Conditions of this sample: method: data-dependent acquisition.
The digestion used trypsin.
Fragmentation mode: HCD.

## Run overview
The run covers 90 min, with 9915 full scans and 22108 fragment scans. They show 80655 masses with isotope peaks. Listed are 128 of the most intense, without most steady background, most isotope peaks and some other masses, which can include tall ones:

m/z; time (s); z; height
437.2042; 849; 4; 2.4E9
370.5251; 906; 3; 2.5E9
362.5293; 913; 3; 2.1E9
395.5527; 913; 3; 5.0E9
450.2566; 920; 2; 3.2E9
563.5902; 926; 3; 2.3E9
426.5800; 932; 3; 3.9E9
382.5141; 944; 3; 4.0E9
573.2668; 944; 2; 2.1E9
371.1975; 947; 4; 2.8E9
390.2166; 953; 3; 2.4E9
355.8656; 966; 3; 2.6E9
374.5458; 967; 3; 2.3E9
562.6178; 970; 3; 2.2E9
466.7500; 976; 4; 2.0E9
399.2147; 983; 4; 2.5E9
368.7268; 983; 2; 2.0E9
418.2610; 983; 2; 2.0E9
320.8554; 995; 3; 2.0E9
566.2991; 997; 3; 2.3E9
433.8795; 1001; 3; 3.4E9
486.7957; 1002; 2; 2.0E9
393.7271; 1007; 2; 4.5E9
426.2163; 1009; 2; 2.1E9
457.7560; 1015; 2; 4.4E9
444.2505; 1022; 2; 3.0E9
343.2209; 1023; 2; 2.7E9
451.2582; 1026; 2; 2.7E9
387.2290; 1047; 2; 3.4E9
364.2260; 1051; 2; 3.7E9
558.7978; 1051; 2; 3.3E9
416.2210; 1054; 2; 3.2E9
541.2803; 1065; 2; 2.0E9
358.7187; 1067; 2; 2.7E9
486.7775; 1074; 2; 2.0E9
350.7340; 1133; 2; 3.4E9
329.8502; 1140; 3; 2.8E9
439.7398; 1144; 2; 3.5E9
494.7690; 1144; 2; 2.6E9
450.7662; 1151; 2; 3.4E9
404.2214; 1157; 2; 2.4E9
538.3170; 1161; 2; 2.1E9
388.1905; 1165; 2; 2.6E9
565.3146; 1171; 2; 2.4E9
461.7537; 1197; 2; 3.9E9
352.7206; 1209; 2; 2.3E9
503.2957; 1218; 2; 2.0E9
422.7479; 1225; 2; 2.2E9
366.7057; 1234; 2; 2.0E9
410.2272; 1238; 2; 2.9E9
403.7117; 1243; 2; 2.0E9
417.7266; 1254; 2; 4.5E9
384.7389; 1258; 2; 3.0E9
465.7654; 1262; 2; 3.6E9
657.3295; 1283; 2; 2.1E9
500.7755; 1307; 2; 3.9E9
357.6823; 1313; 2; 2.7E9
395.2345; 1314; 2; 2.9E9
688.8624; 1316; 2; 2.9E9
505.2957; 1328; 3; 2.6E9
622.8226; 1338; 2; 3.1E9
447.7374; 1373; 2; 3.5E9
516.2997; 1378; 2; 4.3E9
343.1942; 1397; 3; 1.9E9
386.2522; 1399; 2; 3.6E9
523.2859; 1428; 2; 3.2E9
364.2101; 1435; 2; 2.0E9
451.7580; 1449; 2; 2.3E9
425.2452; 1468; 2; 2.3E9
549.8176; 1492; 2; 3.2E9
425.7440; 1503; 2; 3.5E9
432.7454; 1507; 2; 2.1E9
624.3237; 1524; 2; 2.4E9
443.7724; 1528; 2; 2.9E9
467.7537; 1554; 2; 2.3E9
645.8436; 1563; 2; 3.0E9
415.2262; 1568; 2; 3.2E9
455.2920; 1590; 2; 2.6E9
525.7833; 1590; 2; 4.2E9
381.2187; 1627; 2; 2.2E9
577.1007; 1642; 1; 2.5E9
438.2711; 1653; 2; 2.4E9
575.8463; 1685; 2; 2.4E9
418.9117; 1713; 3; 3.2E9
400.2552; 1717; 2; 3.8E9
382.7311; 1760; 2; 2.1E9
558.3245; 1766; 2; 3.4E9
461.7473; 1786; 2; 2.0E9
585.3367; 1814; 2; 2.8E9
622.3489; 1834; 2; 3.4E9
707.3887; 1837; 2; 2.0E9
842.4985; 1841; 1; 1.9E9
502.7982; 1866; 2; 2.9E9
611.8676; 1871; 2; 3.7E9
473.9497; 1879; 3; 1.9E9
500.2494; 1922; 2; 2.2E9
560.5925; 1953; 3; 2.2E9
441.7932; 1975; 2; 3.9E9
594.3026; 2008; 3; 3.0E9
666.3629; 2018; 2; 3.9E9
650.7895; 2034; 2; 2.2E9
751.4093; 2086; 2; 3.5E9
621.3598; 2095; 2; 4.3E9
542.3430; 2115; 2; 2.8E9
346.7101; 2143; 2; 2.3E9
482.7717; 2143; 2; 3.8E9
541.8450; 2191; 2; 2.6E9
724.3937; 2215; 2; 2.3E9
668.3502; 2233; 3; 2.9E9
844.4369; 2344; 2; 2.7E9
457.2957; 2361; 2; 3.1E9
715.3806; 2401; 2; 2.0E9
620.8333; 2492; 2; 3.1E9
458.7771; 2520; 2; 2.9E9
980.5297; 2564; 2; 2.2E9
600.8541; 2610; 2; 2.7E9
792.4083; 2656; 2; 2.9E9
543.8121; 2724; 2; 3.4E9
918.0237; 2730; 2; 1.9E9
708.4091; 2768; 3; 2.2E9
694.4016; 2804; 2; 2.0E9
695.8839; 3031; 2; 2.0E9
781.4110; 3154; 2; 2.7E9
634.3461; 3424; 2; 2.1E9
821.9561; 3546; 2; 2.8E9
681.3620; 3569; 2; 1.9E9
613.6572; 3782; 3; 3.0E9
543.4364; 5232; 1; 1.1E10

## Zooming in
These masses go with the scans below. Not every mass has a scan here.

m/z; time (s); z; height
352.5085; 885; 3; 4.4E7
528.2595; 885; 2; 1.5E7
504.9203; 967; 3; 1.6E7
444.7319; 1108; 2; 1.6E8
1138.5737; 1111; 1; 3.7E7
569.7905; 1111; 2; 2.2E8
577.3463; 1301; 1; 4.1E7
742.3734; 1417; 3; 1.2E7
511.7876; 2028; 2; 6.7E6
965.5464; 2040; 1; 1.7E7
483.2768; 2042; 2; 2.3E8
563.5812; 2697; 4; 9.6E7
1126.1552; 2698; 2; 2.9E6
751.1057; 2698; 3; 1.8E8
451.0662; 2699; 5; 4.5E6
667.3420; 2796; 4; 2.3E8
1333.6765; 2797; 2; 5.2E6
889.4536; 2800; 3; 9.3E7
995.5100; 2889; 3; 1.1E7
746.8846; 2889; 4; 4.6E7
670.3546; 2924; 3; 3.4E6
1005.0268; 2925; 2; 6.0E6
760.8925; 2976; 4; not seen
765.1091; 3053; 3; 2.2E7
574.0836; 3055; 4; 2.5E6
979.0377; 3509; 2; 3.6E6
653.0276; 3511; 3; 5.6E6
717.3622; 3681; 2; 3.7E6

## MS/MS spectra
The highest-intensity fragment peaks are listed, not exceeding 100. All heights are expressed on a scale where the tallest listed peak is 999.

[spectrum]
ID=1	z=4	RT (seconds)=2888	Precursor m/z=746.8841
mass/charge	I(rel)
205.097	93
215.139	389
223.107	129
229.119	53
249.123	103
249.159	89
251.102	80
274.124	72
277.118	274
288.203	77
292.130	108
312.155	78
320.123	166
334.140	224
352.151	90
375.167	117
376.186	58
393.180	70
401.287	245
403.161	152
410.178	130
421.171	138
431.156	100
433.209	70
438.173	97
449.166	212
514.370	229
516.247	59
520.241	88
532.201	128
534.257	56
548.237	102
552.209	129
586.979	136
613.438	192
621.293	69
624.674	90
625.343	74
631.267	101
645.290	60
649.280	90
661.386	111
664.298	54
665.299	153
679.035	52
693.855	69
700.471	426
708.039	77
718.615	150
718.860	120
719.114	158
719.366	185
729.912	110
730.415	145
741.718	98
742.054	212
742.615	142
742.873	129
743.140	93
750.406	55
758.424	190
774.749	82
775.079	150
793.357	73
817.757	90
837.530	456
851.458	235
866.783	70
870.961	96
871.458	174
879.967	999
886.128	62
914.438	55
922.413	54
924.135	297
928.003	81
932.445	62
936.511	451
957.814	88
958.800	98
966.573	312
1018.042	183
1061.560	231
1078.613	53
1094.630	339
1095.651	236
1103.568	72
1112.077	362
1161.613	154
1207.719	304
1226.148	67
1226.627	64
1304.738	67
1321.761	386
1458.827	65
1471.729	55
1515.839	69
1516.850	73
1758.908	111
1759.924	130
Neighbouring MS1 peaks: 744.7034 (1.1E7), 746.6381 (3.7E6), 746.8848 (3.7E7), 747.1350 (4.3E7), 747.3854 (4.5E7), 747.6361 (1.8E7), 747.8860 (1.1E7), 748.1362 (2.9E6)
Plausible peptides:
1) LTN(+0.98)GFEVTSYIGGEGHNLQEHSVILIR - 98%
What each peak is:
879.967	y(16)^2+
837.530	y(7)
936.511	y(17)^2+
700.471	y(6)
215.139	b(2)
1321.761	y(11)
1112.077	y(20)^2+
1094.630	y(9)
966.573	y(8)
1207.719	y(10)
924.135	y(25)^3+
277.118	int. FE
401.287	y(3)
851.458	y(15)^2+
1061.560	y(19)^2+
514.370	y(4)
334.140	int. GFE
742.054	y(20)^3+ 13C
449.166	int. N(+0.98)GFE
613.438	y(5)
758.424	y(13)^2+
719.366	y(26)^4+ 13C3
1018.042	y(18)^2+
871.458	y(16)-NH3^2+
320.123	int. N(+0.98)GF
719.114	y(26)^4+ 13C2
1161.613	y(21)^2+
775.079	y(21)^3+ 13C
718.615	y(26)^4+
730.415	y(12)^2+ 13C
421.171	int. TN(+0.98)GF
586.979	y(16)^3+
1759.924	y(16) 13C
223.107	int. SY-CO
718.860	y(26)^4+ 13C
1758.908	y(16)
661.386	y(11)^2+
729.912	y(12)^2+
249.123	int. FE-CO
741.718	y(20)^3+
438.173	int. EGHN
870.961	y(16)-H2O^2+
205.097	int. GF
624.674	y(17)^3+
352.151	int. TSY
817.757	y(22)^3+
957.814	y(26)^3+
774.749	y(21)^3+
928.003	y(17)-NH3^2+
251.102	int. SY
312.155	b(3)-H2O
708.039	y(19)^3+
288.203	y(2)
1516.850	y(13) 13C
1103.568	y(20)-NH3^2+
433.209	int. GFEV
866.783	y(23)^3+
1515.839	y(13)
1226.148	y(22)^2+
1304.738	y(11)-NH3
1458.827	y(12)
932.445	b(9)-H2O
645.290	b(6)-H2O
516.247	b(5)-H2O
376.186	int. FEV
534.257	b(5)
229.119	int. EV
679.035	y(18)^3+

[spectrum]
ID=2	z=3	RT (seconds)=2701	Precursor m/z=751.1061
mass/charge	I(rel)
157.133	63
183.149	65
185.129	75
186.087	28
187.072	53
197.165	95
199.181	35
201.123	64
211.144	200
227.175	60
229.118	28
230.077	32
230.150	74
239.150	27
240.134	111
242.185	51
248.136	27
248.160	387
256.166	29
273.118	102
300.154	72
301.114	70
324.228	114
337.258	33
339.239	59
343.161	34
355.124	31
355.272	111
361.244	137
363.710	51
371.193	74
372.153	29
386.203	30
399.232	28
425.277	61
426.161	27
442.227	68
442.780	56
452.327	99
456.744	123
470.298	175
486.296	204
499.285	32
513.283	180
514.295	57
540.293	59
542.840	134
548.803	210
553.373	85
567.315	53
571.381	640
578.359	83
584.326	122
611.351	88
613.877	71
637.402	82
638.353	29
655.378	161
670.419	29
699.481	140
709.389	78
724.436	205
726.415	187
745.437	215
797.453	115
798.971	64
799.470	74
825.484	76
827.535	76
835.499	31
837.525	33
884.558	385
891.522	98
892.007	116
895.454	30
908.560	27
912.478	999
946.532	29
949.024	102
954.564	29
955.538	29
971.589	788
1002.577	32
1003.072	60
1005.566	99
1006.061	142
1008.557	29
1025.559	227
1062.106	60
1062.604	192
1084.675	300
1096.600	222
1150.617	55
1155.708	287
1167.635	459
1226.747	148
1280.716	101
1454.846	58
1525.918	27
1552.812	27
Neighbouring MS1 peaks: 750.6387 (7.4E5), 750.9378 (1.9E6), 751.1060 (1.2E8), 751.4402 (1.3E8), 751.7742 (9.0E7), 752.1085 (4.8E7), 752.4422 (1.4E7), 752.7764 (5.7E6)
Plausible peptides:
1) KLLDNAAADLAAISGQKPLITK - 99%
What each peak is:
912.478	b(9)
971.589	y(9)
571.381	y(5)
1167.635	b(12)
248.160	y(2)
884.558	y(8)
1084.675	y(10)
1155.708	y(11)
1025.559	b(10)
1096.600	b(11)
745.437	precursor-NH3^3+
548.803	b(11)^2+
486.296	y(9)^2+
211.144	int. PL
726.415	b(7)
513.283	b(10)^2+
470.298	b(4)
655.378	b(6)
1226.747	y(12)
1006.061	y(20)^2+ 13C
699.481	y(6)
361.244	y(3)
542.840	y(10)^2+
456.744	b(9)^2+
584.326	b(12)^2+
797.453	b(8)
324.228	int. PLI
355.272	b(3)
273.118	int. SGQ
949.024	y(19)^2+
1280.716	b(13)
1005.566	y(20)^2+
553.373	y(5)-H2O
578.359	y(11)^2+
709.389	b(7)-NH3
825.484	y(17)-H2O^2+
827.535	y(7)
185.129	int. LA
230.150	y(2)-H2O
371.193	int. AADL
799.470	y(16)^2+ 13C
300.154	int. ADL
613.877	y(12)^2+
301.114	int. DNA
183.149	int. PL-CO
201.123	int. IS
798.971	y(16)^2+
157.133	int. LA-CO
425.277	int. PLIT
1062.106	y(21)^2+
227.175	int. LL
1003.072	b(20)^2+ 13C
540.293	b(11)-NH3^2+
339.239	int. KPL
1454.846	y(14)
442.780	y(8)^2+
1150.617	b(12)-NH3
567.315	b(5)-NH3
187.072	int. AD
242.185	b(2)
363.710	b(7)^2+
199.181	int. LL-CO
343.161	int. LDN
337.258	b(3)-H2O
230.077	int. DN
1002.577	b(20)^2+
386.203	int. ISGQ
895.454	b(9)-NH3
670.419	y(13)^2+
372.153	int. DNAA
256.166	int. LAA
638.353	b(6)-NH3
954.564	y(9)-NH3
229.118	int. LD
399.232	b(8)^2+
186.087	int. NA

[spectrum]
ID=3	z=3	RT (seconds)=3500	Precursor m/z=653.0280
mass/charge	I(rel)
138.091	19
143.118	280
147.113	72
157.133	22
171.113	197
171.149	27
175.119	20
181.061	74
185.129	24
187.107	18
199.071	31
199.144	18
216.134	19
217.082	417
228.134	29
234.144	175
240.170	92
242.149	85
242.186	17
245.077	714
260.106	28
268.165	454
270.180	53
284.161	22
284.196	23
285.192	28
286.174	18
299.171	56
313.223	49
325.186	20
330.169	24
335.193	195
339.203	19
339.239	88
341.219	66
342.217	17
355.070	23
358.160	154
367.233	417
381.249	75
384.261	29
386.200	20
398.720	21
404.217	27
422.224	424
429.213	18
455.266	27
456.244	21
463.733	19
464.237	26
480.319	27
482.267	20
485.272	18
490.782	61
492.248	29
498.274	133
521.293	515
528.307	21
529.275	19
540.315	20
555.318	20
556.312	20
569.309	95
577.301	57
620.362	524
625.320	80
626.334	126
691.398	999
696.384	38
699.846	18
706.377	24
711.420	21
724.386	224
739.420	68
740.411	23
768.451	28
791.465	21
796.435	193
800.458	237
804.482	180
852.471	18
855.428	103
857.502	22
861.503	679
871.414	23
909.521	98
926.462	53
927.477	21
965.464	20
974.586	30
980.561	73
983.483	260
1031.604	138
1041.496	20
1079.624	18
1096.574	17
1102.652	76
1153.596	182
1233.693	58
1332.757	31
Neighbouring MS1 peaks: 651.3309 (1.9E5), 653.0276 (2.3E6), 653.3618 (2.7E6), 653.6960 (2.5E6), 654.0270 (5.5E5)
Plausible peptides:
1) DELPK(+42.01)VMAGLGIAVVSTSK - 85%
What each peak is:
691.398	y(7)
245.077	b(2)
861.503	y(9)
620.362	y(6)
521.293	y(5)
268.165	int. PK(+42.01)
422.224	y(4)
367.233	int. PK(+42.01)V
217.082	a(2)
143.118	imm(K(ac))
983.483	b(9)
800.458	y(16)^2+
724.386	b(6)
171.113	int. GL
335.193	y(3)
1153.596	b(11)
804.482	y(8)
234.144	y(2)
358.160	b(3)
1031.604	y(11)
498.274	int. PK(+42.01)VM
626.334	int. PK(+42.01)VMAG
855.428	b(7)
569.309	int. PK(+42.01)VMA
240.170	int. PK(+42.01)-CO
242.149	int. AGL
625.320	b(5)
1102.652	y(12)
381.249	int. LPK(+42.01)
147.113	y(1)
341.219	int. GLGI
1233.693	y(13)
577.301	b(11)^2+
299.171	int. AGLG
926.462	b(8)
270.180	int. K(+42.01)V
1332.757	y(14)
974.586	y(10)
492.248	b(9)^2+
228.134	int. GLG
260.106	int. MAG
404.217	y(4)-H2O
171.149	int. VV-CO
480.319	int. LPK(+42.01)V
330.169	a(3)
706.377	b(6)-H2O
185.129	int. IA
284.196	int. LGI
157.133	int. IA-CO
216.134	y(2)-H2O
463.733	b(8)^2+
199.144	int. VV
187.107	int. VS
286.174	int. VVS
1096.574	b(10)
242.186	int. K(+42.01)V-CO

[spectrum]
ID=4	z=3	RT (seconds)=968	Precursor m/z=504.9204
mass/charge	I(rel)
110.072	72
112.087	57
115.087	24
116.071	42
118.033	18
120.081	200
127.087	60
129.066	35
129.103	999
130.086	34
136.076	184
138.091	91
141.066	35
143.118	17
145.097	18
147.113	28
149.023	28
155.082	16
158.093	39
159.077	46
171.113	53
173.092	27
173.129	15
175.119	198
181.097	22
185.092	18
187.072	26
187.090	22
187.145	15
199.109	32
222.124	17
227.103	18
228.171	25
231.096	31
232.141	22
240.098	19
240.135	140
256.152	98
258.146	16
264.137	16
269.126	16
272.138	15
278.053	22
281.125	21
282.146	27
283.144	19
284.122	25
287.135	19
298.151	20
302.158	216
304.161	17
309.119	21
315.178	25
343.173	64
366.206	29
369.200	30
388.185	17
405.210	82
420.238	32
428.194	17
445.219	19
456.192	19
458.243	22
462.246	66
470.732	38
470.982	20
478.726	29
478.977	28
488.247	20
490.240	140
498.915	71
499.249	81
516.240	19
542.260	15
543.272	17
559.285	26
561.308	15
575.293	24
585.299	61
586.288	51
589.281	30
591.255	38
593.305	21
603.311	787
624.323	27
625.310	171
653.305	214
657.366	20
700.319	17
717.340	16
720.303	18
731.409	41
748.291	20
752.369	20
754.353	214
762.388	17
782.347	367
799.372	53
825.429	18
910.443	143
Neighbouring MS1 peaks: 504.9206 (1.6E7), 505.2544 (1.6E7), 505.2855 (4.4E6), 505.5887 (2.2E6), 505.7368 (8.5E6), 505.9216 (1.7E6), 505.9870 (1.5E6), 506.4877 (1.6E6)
Plausible peptides:
1) (+57.02)-REFYEKPTTER - 50%
2) RE(+57.02)FYEKPTTER - 20%
What each peak is for the leading candidate:
603.311	y(5)
782.347	b(5)
302.158	y(5)^2+
653.305	b(4)
754.353	a(5)
120.081	imm(F)
175.119	y(1)
136.076	imm(Y)
625.310	a(4)
910.443	b(6)
240.135	int. EK-H2O
490.240	b(3)
405.210	y(3)
499.249	precursor-NH3^3+
498.915	precursor-H2O^3+
462.246	a(3)
343.173	b(2)
585.299	y(5)-H2O
112.087	imm(R-NH3)
171.113	int. PT-CO
586.288	y(5)-NH3
731.409	y(6)
158.093	y(1)-NH3
199.109	int. PT
231.096	int. TE
366.206	y(6)^2+
315.178	a(2)
181.097	int. PT-H2O
488.247	y(4)-H2O
287.135	y(2)-NH3
388.185	y(3)-NH3
304.161	y(2)
258.146	int. EK

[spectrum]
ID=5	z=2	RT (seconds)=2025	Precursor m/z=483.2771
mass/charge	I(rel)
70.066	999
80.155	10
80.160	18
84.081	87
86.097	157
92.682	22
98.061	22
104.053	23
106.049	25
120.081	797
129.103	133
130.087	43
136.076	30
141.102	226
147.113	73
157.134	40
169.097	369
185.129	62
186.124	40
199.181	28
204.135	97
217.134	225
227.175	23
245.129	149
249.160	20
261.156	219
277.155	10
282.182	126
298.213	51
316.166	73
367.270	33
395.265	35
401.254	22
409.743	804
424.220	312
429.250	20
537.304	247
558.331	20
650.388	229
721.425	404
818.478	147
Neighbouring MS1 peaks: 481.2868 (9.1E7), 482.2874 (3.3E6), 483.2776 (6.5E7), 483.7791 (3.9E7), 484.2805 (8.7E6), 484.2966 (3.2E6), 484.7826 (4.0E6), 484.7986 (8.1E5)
Plausible peptides:
1) FPAIIYGGK - 99%
What each peak is:
70.066	imm(P)
409.743	y(8)^2+
120.081	imm(F)
721.425	y(7)
169.097	int. PA
424.220	y(4)
537.304	y(5)
650.388	y(6)
141.102	int. PA-CO
217.134	a(2)
261.156	y(3)
86.097	imm(L/I)
245.129	b(2)
818.478	y(8)
129.103	y(1)-H2O
282.182	int. PAI
204.135	y(2)
84.081	imm(K-NH3)
316.166	b(3)
147.113	y(1)
185.129	int. AI
298.213	int. AII
130.087	y(1)-NH3
157.134	int. AI-CO
186.124	y(2)-H2O
395.265	int. PAII
136.076	imm(Y)
199.181	int. II-CO
227.175	int. II
401.254	a(4)
558.331	int. PAIIY
429.250	b(4)
249.160	int. IY-CO
277.155	int. IY

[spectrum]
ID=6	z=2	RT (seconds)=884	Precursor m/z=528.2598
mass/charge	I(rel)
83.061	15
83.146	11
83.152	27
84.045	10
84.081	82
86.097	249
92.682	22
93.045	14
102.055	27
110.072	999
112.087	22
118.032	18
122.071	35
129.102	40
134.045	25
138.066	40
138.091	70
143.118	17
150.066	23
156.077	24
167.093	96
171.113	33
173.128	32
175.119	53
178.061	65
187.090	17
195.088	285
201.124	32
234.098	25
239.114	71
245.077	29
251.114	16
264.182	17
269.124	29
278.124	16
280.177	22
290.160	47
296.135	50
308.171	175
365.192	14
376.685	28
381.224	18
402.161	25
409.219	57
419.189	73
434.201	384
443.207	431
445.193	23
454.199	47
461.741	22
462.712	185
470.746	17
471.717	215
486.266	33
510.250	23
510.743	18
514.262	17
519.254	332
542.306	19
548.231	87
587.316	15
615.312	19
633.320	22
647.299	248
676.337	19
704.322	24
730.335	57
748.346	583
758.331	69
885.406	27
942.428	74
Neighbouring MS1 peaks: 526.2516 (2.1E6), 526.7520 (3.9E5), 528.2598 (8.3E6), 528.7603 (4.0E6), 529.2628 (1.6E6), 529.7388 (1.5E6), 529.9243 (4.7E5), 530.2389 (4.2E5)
Plausible peptides:
1) IGHTVERED - 99%
What each peak is:
110.072	imm(H)
748.346	y(6)
443.207	y(7)^2+
434.201	y(7)-H2O^2+
519.254	precursor-H2O^2+
195.088	int. GH
86.097	imm(L/I)
647.299	y(5)
471.717	y(8)^2+
462.712	y(8)-H2O^2+
308.171	b(3)
167.093	int. GH-CO
548.231	y(4)
942.428	y(8)
419.189	y(3)
239.114	int. HT
730.335	y(6)-H2O
409.219	b(4)
296.135	int. GHT
290.160	b(3)-H2O
171.113	b(2)
486.266	int. TVER
173.128	int. TV-CO
201.124	int. TV
245.077	y(2)-H2O
102.055	imm(E)
885.406	y(7)
134.045	y(1)
402.161	y(3)-NH3
280.177	a(3)
461.741	b(8)^2+
112.087	imm(R-NH3)
381.224	a(4)
143.118	a(2)
514.262	int. VERE
278.124	int. GHT-H2O
84.045	imm(E-H2O)

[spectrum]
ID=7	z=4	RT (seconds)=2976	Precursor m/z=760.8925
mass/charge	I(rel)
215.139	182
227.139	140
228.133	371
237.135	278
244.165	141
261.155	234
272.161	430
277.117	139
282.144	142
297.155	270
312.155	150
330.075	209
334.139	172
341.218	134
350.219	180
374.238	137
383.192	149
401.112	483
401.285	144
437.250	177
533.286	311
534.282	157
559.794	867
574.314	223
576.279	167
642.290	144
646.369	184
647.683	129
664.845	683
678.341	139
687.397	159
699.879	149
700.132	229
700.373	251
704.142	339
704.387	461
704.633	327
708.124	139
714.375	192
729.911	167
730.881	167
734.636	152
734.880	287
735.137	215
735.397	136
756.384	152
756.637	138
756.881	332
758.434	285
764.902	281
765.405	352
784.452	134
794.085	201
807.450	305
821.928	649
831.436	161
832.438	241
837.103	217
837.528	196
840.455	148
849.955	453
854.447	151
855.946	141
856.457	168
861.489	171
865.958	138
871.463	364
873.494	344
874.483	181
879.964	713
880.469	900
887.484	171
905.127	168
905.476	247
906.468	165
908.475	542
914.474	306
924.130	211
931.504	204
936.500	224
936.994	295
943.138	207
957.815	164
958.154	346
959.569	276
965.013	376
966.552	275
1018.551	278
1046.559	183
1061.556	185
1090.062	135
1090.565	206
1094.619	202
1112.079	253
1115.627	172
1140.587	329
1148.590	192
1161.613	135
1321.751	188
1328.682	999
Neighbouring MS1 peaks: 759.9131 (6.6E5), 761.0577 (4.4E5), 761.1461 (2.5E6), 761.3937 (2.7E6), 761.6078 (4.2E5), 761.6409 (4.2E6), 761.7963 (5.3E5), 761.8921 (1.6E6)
Compared with scan 1, the neutral mass is about 56.03 Da heavier. Shared peaks include that scan's b(2), y(3), y(7), y(9), y(11) and y(12)^2+.
Plausible peptides:
1) LTNGFEVTSYIGGE(+57.02)GHNLQEHSVILIR - 55%
2) LTNGFEVTSYIGGEGH(+57.02)NLQEHSVILIR - 15%
What each peak is for the leading candidate:
880.469	y(15)^2+ 13C
879.964	y(15)^2+
908.475	y(16)^2+
965.013	y(17)^2+
1140.587	y(20)^2+
1090.565	y(19)^2+ 13C
1094.619	y(9)
837.528	y(7)
1321.751	y(11)
1046.559	y(18)^2+
215.139	b(2)
729.911	y(12)^2+
756.384	precursor-H2O^4+
312.155	b(3)-NH3
401.285	y(3)
756.637	precursor-NH3^4+
1090.062	y(19)^2+

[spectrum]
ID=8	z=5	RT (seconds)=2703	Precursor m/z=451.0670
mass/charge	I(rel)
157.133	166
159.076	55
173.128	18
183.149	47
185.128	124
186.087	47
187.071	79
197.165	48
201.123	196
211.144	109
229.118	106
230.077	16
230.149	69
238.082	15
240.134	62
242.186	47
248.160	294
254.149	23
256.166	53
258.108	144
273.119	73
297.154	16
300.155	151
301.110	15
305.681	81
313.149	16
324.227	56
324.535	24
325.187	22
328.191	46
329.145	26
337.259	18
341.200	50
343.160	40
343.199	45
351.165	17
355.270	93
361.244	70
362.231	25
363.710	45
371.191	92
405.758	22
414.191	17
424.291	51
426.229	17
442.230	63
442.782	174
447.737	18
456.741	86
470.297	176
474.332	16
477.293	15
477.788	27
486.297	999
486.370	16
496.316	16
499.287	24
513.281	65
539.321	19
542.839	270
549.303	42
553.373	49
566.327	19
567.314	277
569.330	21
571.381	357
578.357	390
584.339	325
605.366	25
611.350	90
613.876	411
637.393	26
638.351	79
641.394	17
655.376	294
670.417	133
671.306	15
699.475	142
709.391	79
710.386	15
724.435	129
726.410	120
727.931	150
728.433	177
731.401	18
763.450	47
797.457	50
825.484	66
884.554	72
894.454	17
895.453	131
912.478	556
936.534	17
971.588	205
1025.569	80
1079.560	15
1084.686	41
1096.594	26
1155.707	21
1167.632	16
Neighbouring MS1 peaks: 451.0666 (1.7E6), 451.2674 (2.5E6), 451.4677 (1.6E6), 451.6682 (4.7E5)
The same neutral mass as scan 2, at another charge and at about the same time. Shared peaks include that scan's y(8)^2+, y(9), y(9)^2+, y(10)^2+, y(11), y(11)^2+, y(12)^2+ and y(13)^2+.
Plausible peptides:
1) KLLDNAAADLAAISGQKPLITK - 99%
What each peak is:
486.297	y(9)^2+
912.478	b(9)
613.876	y(12)^2+
578.357	y(11)^2+
571.381	y(5)
584.339	b(5)
248.160	y(2)
655.376	b(6)
567.314	b(5)-NH3
542.839	y(10)^2+
971.588	y(9)
201.123	int. IS
728.433	y(14)^2+ 13C
470.297	b(4)
442.782	y(8)^2+
157.133	int. LA-CO
300.155	int. ADL
727.931	y(14)^2+
258.108	int. AAD
699.475	y(6)
670.417	y(13)^2+
895.453	b(9)-NH3
185.128	int. LA
726.410	b(7)
211.144	int. PL
229.118	int. LD
355.270	b(3)
371.191	int. AADL
456.741	b(9)^2+
1025.569	b(10)
709.391	b(7)-NH3
638.351	b(6)-NH3
187.071	int. AD
273.119	int. SGQ
884.554	y(8)
361.244	y(3)
230.149	y(2)-H2O
825.484	y(17)-H2O^2+
513.281	b(10)^2+
324.227	int. PLI
159.076	int. AD-CO
256.166	int. LAA
797.457	b(8)
553.373	y(5)-H2O
183.149	int. PL-CO
763.450	y(15)^2+
186.087	int. NA
242.186	b(2)
328.191	b(6)^2+
363.710	b(7)^2+
343.199	int. AAIS
343.160	int. LDN
477.788	y(9)-NH3^2+
329.145	int. AAAD
1096.594	b(11)
362.231	y(10)^3+
605.366	y(12)-NH3^2+
324.535	y(9)^3+
405.758	y(7)-NH3^2+
1155.707	y(11)
566.327	b(5)-H2O
337.259	b(3)-H2O
173.128	int. IS-CO
447.737	b(9)-H2O^2+
1167.632	b(12)
474.332	y(4)
230.077	int. DN
477.293	y(9)-H2O^2+
1079.560	b(11)-NH3

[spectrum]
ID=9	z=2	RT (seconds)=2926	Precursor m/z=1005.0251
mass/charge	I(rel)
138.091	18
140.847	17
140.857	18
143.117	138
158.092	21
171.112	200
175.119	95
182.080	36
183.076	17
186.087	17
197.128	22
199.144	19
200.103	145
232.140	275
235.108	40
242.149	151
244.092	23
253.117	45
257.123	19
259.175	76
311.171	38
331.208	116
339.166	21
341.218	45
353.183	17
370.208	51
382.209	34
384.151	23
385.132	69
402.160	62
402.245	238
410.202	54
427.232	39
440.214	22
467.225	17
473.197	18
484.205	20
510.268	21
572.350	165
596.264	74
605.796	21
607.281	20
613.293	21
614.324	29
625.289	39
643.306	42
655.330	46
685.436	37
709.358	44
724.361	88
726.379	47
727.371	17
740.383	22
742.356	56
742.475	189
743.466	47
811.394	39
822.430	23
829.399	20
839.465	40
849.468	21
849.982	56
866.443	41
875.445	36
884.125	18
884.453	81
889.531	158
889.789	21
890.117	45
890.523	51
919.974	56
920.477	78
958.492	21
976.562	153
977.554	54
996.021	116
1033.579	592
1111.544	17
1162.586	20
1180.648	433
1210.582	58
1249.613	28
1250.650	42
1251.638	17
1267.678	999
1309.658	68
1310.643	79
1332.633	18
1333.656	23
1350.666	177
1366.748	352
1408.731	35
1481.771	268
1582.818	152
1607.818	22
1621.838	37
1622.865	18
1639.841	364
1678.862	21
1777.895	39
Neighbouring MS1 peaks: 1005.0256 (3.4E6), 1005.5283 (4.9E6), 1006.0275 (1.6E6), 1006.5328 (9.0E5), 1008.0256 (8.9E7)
Plausible peptides:
1) GLAQGTDVSFGSFGLK(+42.01)AVGR - 90%
What each peak is:
1267.678	y(12)
1033.579	y(10)
1180.648	y(11)
1639.841	y(16)
1366.748	y(13)
232.140	y(2)
1481.771	y(14)
402.245	y(4)
171.112	b(2)
572.350	y(5)
889.531	y(8)
976.562	y(9)
1582.818	y(15)
242.149	b(3)
200.103	int. AQ
143.117	a(2)
996.021	precursor-H2O^2+
331.208	y(3)
175.119	y(1)
724.361	b(8)-H2O
884.453	y(17)^2+
920.477	y(18)^2+ 13C
402.160	int. QGTD
919.974	y(18)^2+
410.202	b(5)-NH3
370.208	b(4)
341.218	int. GLK(+42.01)
643.306	b(7)
1250.650	y(12)-NH3
235.108	int. SF
427.232	b(5)
625.289	b(7)-H2O
811.394	b(9)-H2O
1777.895	b(18)
685.436	y(6)
1621.838	y(16)-H2O
875.445	y(17)-H2O^2+
1607.818	b(16)
510.268	b(6)-H2O
158.092	y(1)-NH3
829.399	b(9)
257.123	int. AQG
186.087	int. QG
353.183	b(4)-NH3

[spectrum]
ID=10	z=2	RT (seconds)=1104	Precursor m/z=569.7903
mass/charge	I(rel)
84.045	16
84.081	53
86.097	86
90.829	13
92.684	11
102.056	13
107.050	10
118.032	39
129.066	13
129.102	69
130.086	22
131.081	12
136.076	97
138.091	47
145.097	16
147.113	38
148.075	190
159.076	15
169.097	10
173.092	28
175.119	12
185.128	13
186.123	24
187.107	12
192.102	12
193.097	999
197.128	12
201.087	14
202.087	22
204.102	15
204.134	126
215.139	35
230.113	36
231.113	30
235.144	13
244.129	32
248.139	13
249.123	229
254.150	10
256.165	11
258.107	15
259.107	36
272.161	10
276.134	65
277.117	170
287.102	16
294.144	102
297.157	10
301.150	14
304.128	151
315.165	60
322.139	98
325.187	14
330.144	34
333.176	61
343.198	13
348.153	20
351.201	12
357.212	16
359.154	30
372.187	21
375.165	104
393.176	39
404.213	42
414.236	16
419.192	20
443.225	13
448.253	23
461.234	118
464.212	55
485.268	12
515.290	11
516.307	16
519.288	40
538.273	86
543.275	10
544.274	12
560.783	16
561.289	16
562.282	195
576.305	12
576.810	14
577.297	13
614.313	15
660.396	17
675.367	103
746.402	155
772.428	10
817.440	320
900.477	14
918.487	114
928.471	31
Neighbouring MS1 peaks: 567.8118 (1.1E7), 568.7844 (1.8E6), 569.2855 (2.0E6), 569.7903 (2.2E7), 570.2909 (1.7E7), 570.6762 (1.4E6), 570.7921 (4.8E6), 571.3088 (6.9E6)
Plausible peptides:
1) (+57.02)-YTAAITGAEGK - 90%
What each peak is:
193.097	a(1)
817.440	y(9)
562.282	y(6)
746.402	y(8)
304.128	b(2)-H2O
204.134	y(2)
461.234	y(5)
918.487	y(10)
375.165	b(3)-H2O
675.367	y(7)
294.144	a(2)
322.139	b(2)
136.076	imm(Y)
86.097	imm(L/I)
129.102	y(1)-H2O
333.176	y(3)
315.165	y(3)-H2O
464.212	b(4)
84.081	imm(K-NH3)
404.213	y(4)
393.176	b(3)
147.113	y(1)
230.113	int. TGA
215.139	int. IT
244.129	int. TAA
359.154	int. TGAE
173.092	int. TA
186.123	y(2)-H2O
130.086	y(1)-NH3
357.212	int. TAAI
145.097	int. TA-CO
84.045	imm(E-H2O)
561.289	precursor-H2O^2+ 13C
560.783	precursor-H2O^2+
258.107	int. GAE
159.076	int. TG
900.477	y(10)-H2O
201.087	int. AE
185.128	int. AI
129.066	int. GA
343.198	int. AITG
443.225	y(5)-H2O
102.056	imm(E)
577.297	b(5)
197.128	int. IT-H2O
544.274	y(6)-H2O
131.081	int. TG-CO
187.107	y(2)-NH3
256.165	int. AAI
272.161	int. ITG
254.150	int. ITG-H2O

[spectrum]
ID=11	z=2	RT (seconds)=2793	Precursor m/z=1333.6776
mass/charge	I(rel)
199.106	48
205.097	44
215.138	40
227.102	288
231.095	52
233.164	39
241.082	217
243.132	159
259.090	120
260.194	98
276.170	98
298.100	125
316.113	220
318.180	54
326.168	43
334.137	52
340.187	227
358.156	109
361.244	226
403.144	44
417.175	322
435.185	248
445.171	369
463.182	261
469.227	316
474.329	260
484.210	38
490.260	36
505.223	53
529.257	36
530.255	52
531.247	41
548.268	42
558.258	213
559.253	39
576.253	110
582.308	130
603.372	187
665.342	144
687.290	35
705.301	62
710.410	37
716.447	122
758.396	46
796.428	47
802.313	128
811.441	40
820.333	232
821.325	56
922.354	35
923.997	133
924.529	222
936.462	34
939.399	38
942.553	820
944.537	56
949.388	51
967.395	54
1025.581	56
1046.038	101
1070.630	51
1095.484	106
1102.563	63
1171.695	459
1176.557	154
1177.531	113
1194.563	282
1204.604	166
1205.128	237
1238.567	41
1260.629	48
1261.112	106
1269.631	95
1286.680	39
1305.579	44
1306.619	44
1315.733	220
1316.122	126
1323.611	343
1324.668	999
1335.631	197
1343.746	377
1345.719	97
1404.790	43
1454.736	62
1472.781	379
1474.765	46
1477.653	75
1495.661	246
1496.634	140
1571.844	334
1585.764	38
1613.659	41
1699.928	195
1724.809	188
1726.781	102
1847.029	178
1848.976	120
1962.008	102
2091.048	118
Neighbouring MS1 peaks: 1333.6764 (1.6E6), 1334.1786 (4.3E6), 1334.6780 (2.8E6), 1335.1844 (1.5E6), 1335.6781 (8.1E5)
Plausible peptides:
1) EEGFIEDFKVEGDTKPELELTLK - 99%
What each peak is:
1324.668	precursor-H2O^2+
942.553	y(8)
1171.695	y(10)
1472.781	y(13)
1343.746	y(12)
445.171	b(4)-H2O
1323.611	b(11)
1571.844	y(14)
469.227	int. PELE
227.102	int. PE
1194.563	b(10)
463.182	b(4)
474.329	y(4)
435.185	a(4)
1495.661	b(13)
820.333	b(7)
340.187	int. PEL
361.244	y(3)
924.529	y(8)-H2O
316.113	b(3)
241.082	b(2)-H2O
558.258	b(5)-H2O
1699.928	y(15)
1724.809	b(15)
603.372	y(5)
1847.029	y(16)
243.132	int. IE
1176.557	b(10)-H2O
923.997	y(16)^2+
582.308	int. PELEL
802.313	b(7)-H2O
298.100	b(3)-H2O
716.447	y(6)
259.090	b(2)
2091.048	y(18)
1177.531	b(10)-NH3
358.156	int. IED
1095.484	b(9)
1962.008	y(17)
1046.038	y(18)^2+
260.194	y(2)
276.170	int. FK
1477.653	b(13)-H2O
705.301	b(6)
967.395	b(8)
318.180	int. GFI
505.223	int. FIED
231.095	a(2)
334.137	int. EGF
949.388	b(8)-H2O
1070.630	y(9)
1260.629	b(22)^2+
199.106	int. PE-CO
1305.579	b(11)-H2O
205.097	int. GF
403.144	int. EGDT
215.138	int. LT
687.290	b(6)-H2O

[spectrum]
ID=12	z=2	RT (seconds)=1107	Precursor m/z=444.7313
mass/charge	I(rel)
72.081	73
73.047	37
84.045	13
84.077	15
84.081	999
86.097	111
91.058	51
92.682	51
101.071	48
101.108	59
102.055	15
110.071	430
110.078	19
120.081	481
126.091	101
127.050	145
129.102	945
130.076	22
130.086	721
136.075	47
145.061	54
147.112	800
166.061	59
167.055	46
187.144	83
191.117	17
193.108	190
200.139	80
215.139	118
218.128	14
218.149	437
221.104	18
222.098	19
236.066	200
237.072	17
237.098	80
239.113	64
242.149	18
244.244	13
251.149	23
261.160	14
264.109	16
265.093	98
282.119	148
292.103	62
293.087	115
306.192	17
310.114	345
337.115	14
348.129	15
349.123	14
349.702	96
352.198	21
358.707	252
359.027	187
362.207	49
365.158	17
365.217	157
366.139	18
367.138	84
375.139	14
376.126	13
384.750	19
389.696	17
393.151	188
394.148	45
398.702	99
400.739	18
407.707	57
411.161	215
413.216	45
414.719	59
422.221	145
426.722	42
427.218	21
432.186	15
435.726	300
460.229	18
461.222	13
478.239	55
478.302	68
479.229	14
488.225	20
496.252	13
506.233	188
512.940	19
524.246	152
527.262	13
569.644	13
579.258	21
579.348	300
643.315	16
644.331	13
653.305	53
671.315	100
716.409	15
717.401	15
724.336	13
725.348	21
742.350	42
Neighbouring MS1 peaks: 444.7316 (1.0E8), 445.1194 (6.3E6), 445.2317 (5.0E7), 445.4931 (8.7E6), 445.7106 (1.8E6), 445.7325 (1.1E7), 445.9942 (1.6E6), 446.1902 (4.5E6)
Plausible peptides:
1) (+57.02)-DHTLFAK - 65%
2) D(+57.02)HTLFAK - 20%
What each peak is for the leading candidate:
84.081	imm(K-NH3)
129.102	y(1)-H2O
147.112	y(1)
130.086	y(1)-NH3
120.081	imm(F)
218.149	y(2)
110.071	imm(H)
310.114	b(2)
579.348	y(5)
435.726	precursor-H2O^2+
358.707	y(6)^2+
411.161	b(3)
506.233	b(4)-H2O
393.151	b(3)-H2O
365.217	y(3)
524.246	b(4)
282.119	a(2)
215.139	int. TL
86.097	imm(L/I)
671.315	b(5)
349.702	y(6)-H2O^2+
187.144	int. TL-CO
200.139	y(2)-H2O
478.302	y(4)
239.113	int. HT
292.103	b(2)-H2O
101.108	imm(K)
145.061	a(1)
653.305	b(5)-H2O
362.207	int. TLF
742.350	b(6)
352.198	int. HTL
221.104	int. HT-H2O
643.315	a(5)
716.409	y(6)
261.160	int. LF
496.252	a(4)
724.336	b(6)-H2O

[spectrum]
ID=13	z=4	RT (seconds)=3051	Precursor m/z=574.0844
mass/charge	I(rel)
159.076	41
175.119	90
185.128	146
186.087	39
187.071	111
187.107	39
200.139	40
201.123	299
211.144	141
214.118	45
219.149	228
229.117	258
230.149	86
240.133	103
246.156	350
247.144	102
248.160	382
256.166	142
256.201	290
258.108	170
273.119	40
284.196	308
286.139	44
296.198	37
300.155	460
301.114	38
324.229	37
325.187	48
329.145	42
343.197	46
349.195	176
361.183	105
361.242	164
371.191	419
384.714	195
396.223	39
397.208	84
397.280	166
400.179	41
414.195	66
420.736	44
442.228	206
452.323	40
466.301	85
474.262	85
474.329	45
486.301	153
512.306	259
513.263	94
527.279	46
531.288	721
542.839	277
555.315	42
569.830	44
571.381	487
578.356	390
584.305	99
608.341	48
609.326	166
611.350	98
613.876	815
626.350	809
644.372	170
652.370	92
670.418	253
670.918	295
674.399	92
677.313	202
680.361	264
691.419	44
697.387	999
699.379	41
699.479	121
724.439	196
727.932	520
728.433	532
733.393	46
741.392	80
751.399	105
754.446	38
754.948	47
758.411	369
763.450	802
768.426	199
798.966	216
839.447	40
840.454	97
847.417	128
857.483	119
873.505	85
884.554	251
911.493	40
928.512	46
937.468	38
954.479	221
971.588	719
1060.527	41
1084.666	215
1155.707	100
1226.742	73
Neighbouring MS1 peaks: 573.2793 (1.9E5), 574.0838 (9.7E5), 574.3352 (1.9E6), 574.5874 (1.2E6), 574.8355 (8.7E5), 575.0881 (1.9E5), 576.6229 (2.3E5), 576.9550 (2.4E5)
Relative to scan 8, this peptide measures about 42.01 Da heavier. Shared peaks include scan 8's y(9)^2+, y(10)^2+, y(11), y(11)^2+, y(12)^2+, y(13)^2+, y(14)^2+ and y(15)^2+. Moved by the same mass: scan 8's b(2) to 284.196, b(3) to 397.280, b(4) to 512.306, b(5) to 626.350, b(6) to 697.387.
Plausible peptides:
1) K(+42.01)LLDNAAADLAAISGQKPLITK - 90%
What each peak is:
697.387	b(6)
613.876	y(12)^2+
626.350	b(5)
763.450	y(15)^2+
971.588	y(9)
728.433	y(14)^2+ 13C
727.932	y(14)^2+
571.381	y(5)
300.155	int. ADL
371.191	int. AADL
578.356	y(11)^2+
248.160	y(2)
284.196	b(2)
201.123	int. IS
670.918	y(13)^2+ 13C
256.201	a(2)
542.839	y(10)^2+
680.361	b(6)-NH3
512.306	b(4)
229.117	int. LD
670.418	y(13)^2+
884.554	y(8)
954.479	b(9)
798.966	y(16)^2+
1084.666	y(10)
768.426	b(7)
384.714	b(7)^2+
349.195	b(6)^2+
258.108	int. AAD
397.280	b(3)
609.326	b(5)-NH3
361.242	y(3)
486.301	y(9)^2+
185.128	int. LA
256.166	int. LAA
211.144	int. PL
699.479	y(6)
187.071	int. AD
751.399	b(7)-NH3
1155.707	y(11)
230.149	y(2)-H2O
1226.742	y(12)
414.195	int. LDNA
608.341	b(5)-H2O
754.948	y(15)-H2O^2+ 13C
343.197	int. AAIS
214.118	int. AAA
474.329	y(4)
569.830	precursor-NH3^4+
329.145	int. AAAD
159.076	int. AD-CO
273.119	int. SGQ
452.323	int. KPLI
186.087	int. NA
754.446	y(15)-H2O^2+
937.468	b(9)-NH3
301.114	int. DNA
324.229	int. PLI

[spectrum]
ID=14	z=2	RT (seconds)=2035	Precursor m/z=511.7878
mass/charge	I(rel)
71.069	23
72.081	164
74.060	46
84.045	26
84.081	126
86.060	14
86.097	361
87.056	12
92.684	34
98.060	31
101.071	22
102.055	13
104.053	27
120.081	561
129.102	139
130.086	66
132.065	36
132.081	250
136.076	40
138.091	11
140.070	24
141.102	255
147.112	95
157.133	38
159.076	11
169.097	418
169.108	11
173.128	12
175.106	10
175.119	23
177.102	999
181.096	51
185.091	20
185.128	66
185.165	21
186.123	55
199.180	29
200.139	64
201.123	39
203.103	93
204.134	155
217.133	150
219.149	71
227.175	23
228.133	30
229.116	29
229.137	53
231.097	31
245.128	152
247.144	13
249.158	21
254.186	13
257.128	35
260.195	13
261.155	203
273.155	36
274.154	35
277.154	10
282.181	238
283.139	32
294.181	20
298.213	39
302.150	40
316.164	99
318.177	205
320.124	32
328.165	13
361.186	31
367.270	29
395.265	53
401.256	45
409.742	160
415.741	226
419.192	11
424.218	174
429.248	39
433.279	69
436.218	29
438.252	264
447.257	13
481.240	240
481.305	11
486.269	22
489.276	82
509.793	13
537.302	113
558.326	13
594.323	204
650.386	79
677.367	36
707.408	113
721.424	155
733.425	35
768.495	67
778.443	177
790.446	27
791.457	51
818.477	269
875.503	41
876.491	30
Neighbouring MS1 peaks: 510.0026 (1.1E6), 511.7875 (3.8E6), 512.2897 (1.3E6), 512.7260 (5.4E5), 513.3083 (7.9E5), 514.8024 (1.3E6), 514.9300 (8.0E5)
Plausible peptides: unknown

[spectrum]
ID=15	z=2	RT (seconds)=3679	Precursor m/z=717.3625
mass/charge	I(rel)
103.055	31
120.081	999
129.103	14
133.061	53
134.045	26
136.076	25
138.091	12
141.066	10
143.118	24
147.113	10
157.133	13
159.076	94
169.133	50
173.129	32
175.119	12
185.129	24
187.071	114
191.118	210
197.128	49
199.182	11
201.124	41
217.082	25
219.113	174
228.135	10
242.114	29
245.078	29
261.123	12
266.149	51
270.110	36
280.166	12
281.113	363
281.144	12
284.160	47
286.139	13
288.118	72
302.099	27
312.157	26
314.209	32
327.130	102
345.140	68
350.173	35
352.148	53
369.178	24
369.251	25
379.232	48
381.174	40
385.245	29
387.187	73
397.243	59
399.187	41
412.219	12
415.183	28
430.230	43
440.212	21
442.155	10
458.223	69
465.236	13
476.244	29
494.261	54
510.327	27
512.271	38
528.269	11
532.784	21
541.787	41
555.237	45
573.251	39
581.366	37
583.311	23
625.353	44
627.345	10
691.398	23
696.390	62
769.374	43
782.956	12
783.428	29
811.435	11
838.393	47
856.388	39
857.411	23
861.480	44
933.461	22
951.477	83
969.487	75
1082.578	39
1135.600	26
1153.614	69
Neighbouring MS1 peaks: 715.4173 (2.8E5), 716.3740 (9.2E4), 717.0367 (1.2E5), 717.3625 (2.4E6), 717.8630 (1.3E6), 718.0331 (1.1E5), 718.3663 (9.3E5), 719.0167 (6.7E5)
Plausible peptides:
1) DATGIDPVSLIAFD - 99%
What each peak is:
120.081	imm(F)
281.113	y(2)
191.118	int. AF-CO
219.113	int. AF
187.071	b(2)
327.130	b(4)-H2O
159.076	a(2)
951.477	b(10)-H2O
969.487	b(10)
387.187	int. TGID
288.118	b(3)
1153.614	b(12)
458.223	b(5)
345.140	b(4)
397.243	int. PVSL
352.148	y(3)
266.149	int. PVS-H2O
169.133	int. PV-CO
197.128	int. PV
838.393	b(9)-H2O
284.160	int. PVS
555.237	b(6)-H2O
861.480	y(8)
769.374	b(8)
430.230	a(5)
201.124	int. SL
399.187	int. DPVS
573.251	b(6)
856.388	b(9)
1082.578	b(11)
581.366	int. PVSLIA
270.110	b(3)-H2O
173.129	int. SL-CO
314.209	int. SLI
385.245	int. SLIA
510.327	int. PVSLI
312.157	int. DPV
134.045	y(1)
1135.600	b(12)-H2O
185.129	int. IA
440.212	b(5)-H2O
465.236	y(4)
157.133	int. IA-CO
286.139	int. GID

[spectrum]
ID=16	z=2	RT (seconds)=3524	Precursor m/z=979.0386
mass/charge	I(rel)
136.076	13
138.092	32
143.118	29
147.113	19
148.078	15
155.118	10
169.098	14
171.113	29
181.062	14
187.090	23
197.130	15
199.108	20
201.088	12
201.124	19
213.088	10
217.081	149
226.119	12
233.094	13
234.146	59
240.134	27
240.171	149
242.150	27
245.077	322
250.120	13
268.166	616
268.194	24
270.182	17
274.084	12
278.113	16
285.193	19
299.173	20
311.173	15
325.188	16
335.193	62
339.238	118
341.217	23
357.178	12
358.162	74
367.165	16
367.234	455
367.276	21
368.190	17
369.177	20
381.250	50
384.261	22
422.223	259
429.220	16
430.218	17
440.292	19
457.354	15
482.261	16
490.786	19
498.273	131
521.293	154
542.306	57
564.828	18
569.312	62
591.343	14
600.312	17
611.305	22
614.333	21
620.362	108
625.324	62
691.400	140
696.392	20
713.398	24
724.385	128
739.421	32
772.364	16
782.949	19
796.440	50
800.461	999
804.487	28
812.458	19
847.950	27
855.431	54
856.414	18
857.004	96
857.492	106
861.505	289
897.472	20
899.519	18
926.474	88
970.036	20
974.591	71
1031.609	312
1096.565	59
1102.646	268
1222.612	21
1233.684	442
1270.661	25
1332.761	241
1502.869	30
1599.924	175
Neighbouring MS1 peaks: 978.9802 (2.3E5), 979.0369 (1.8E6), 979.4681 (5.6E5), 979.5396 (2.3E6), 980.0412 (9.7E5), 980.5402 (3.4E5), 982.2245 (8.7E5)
Same neutral mass as scan 3, in a different charge state and at about the same time. The peaks in common include scan 3's y(8), y(9), y(10), y(11), y(12), y(13), y(14) and y(16)^2+.
Plausible peptides:
1) DELPK(+42.01)VMAGLGIAVVSTSK - 90%
What each peak is:
800.461	y(16)^2+
268.166	int. PK(+42.01)
367.234	int. PK(+42.01)V
1233.684	y(13)
245.077	b(2)
1031.609	y(11)
861.505	y(9)
1102.646	y(12)
422.223	y(4)
1332.761	y(14)
1599.924	y(16)
521.293	y(5)
217.081	a(2)
240.171	int. PK(+42.01)-CO
691.400	y(7)
498.273	int. PK(+42.01)VM
724.385	b(6)
620.362	y(6)
857.004	y(17)^2+
926.474	b(8)
358.162	b(3)
974.591	y(10)
625.324	b(5)
569.312	int. PK(+42.01)VMA
335.193	y(3)
1096.565	b(10)
234.146	y(2)
855.431	b(7)
381.250	int. LPK(+42.01)
1502.869	y(15)
143.118	imm(K(ac))
171.113	int. GL
804.487	y(8)
242.150	int. AGL
341.217	int. GLGI
970.036	precursor-H2O^2+
897.472	b(18)-NH3^2+
299.173	int. AGLG
696.392	a(6)
147.113	y(1)
270.182	int. K(+42.01)V

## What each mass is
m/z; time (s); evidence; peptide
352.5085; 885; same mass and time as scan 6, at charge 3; IGHTVERED
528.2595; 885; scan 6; IGHTVERED
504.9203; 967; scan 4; (+57.02)-REFYEKPTTER (only a guess)
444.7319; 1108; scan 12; (+57.02)-DHTLFAK (site uncertain)
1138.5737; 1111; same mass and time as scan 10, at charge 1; (+57.02)-YTAAITGAEGK
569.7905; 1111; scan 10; (+57.02)-YTAAITGAEGK
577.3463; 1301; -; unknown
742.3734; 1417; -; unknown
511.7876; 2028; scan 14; unknown
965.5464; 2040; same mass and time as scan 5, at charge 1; FPAIIYGGK
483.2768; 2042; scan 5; FPAIIYGGK
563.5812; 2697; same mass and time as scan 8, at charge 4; KLLDNAAADLAAISGQKPLITK
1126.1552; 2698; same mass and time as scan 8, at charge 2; KLLDNAAADLAAISGQKPLITK
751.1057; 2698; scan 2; KLLDNAAADLAAISGQKPLITK
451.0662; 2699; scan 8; KLLDNAAADLAAISGQKPLITK
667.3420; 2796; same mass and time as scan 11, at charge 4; EEGFIEDFKVEGDTKPELELTLK
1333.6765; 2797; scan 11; EEGFIEDFKVEGDTKPELELTLK
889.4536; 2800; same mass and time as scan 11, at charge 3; EEGFIEDFKVEGDTKPELELTLK
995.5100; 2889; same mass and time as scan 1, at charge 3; LTN(+0.98)GFEVTSYIGGEGHNLQEHSVILIR
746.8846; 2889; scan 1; LTN(+0.98)GFEVTSYIGGEGHNLQEHSVILIR
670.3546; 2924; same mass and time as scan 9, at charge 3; GLAQGTDVSFGSFGLK(+42.01)AVGR
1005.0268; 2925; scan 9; GLAQGTDVSFGSFGLK(+42.01)AVGR
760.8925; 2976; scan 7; LTNGFEVTSYIGGE(+57.02)GHNLQEHSVILIR (uncertain)
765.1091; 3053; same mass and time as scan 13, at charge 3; K(+42.01)LLDNAAADLAAISGQKPLITK
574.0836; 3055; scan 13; K(+42.01)LLDNAAADLAAISGQKPLITK
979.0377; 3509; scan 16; DELPK(+42.01)VMAGLGIAVVSTSK
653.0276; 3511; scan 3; DELPK(+42.01)VMAGLGIAVVSTSK
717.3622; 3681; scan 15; DATGIDPVSLIAFD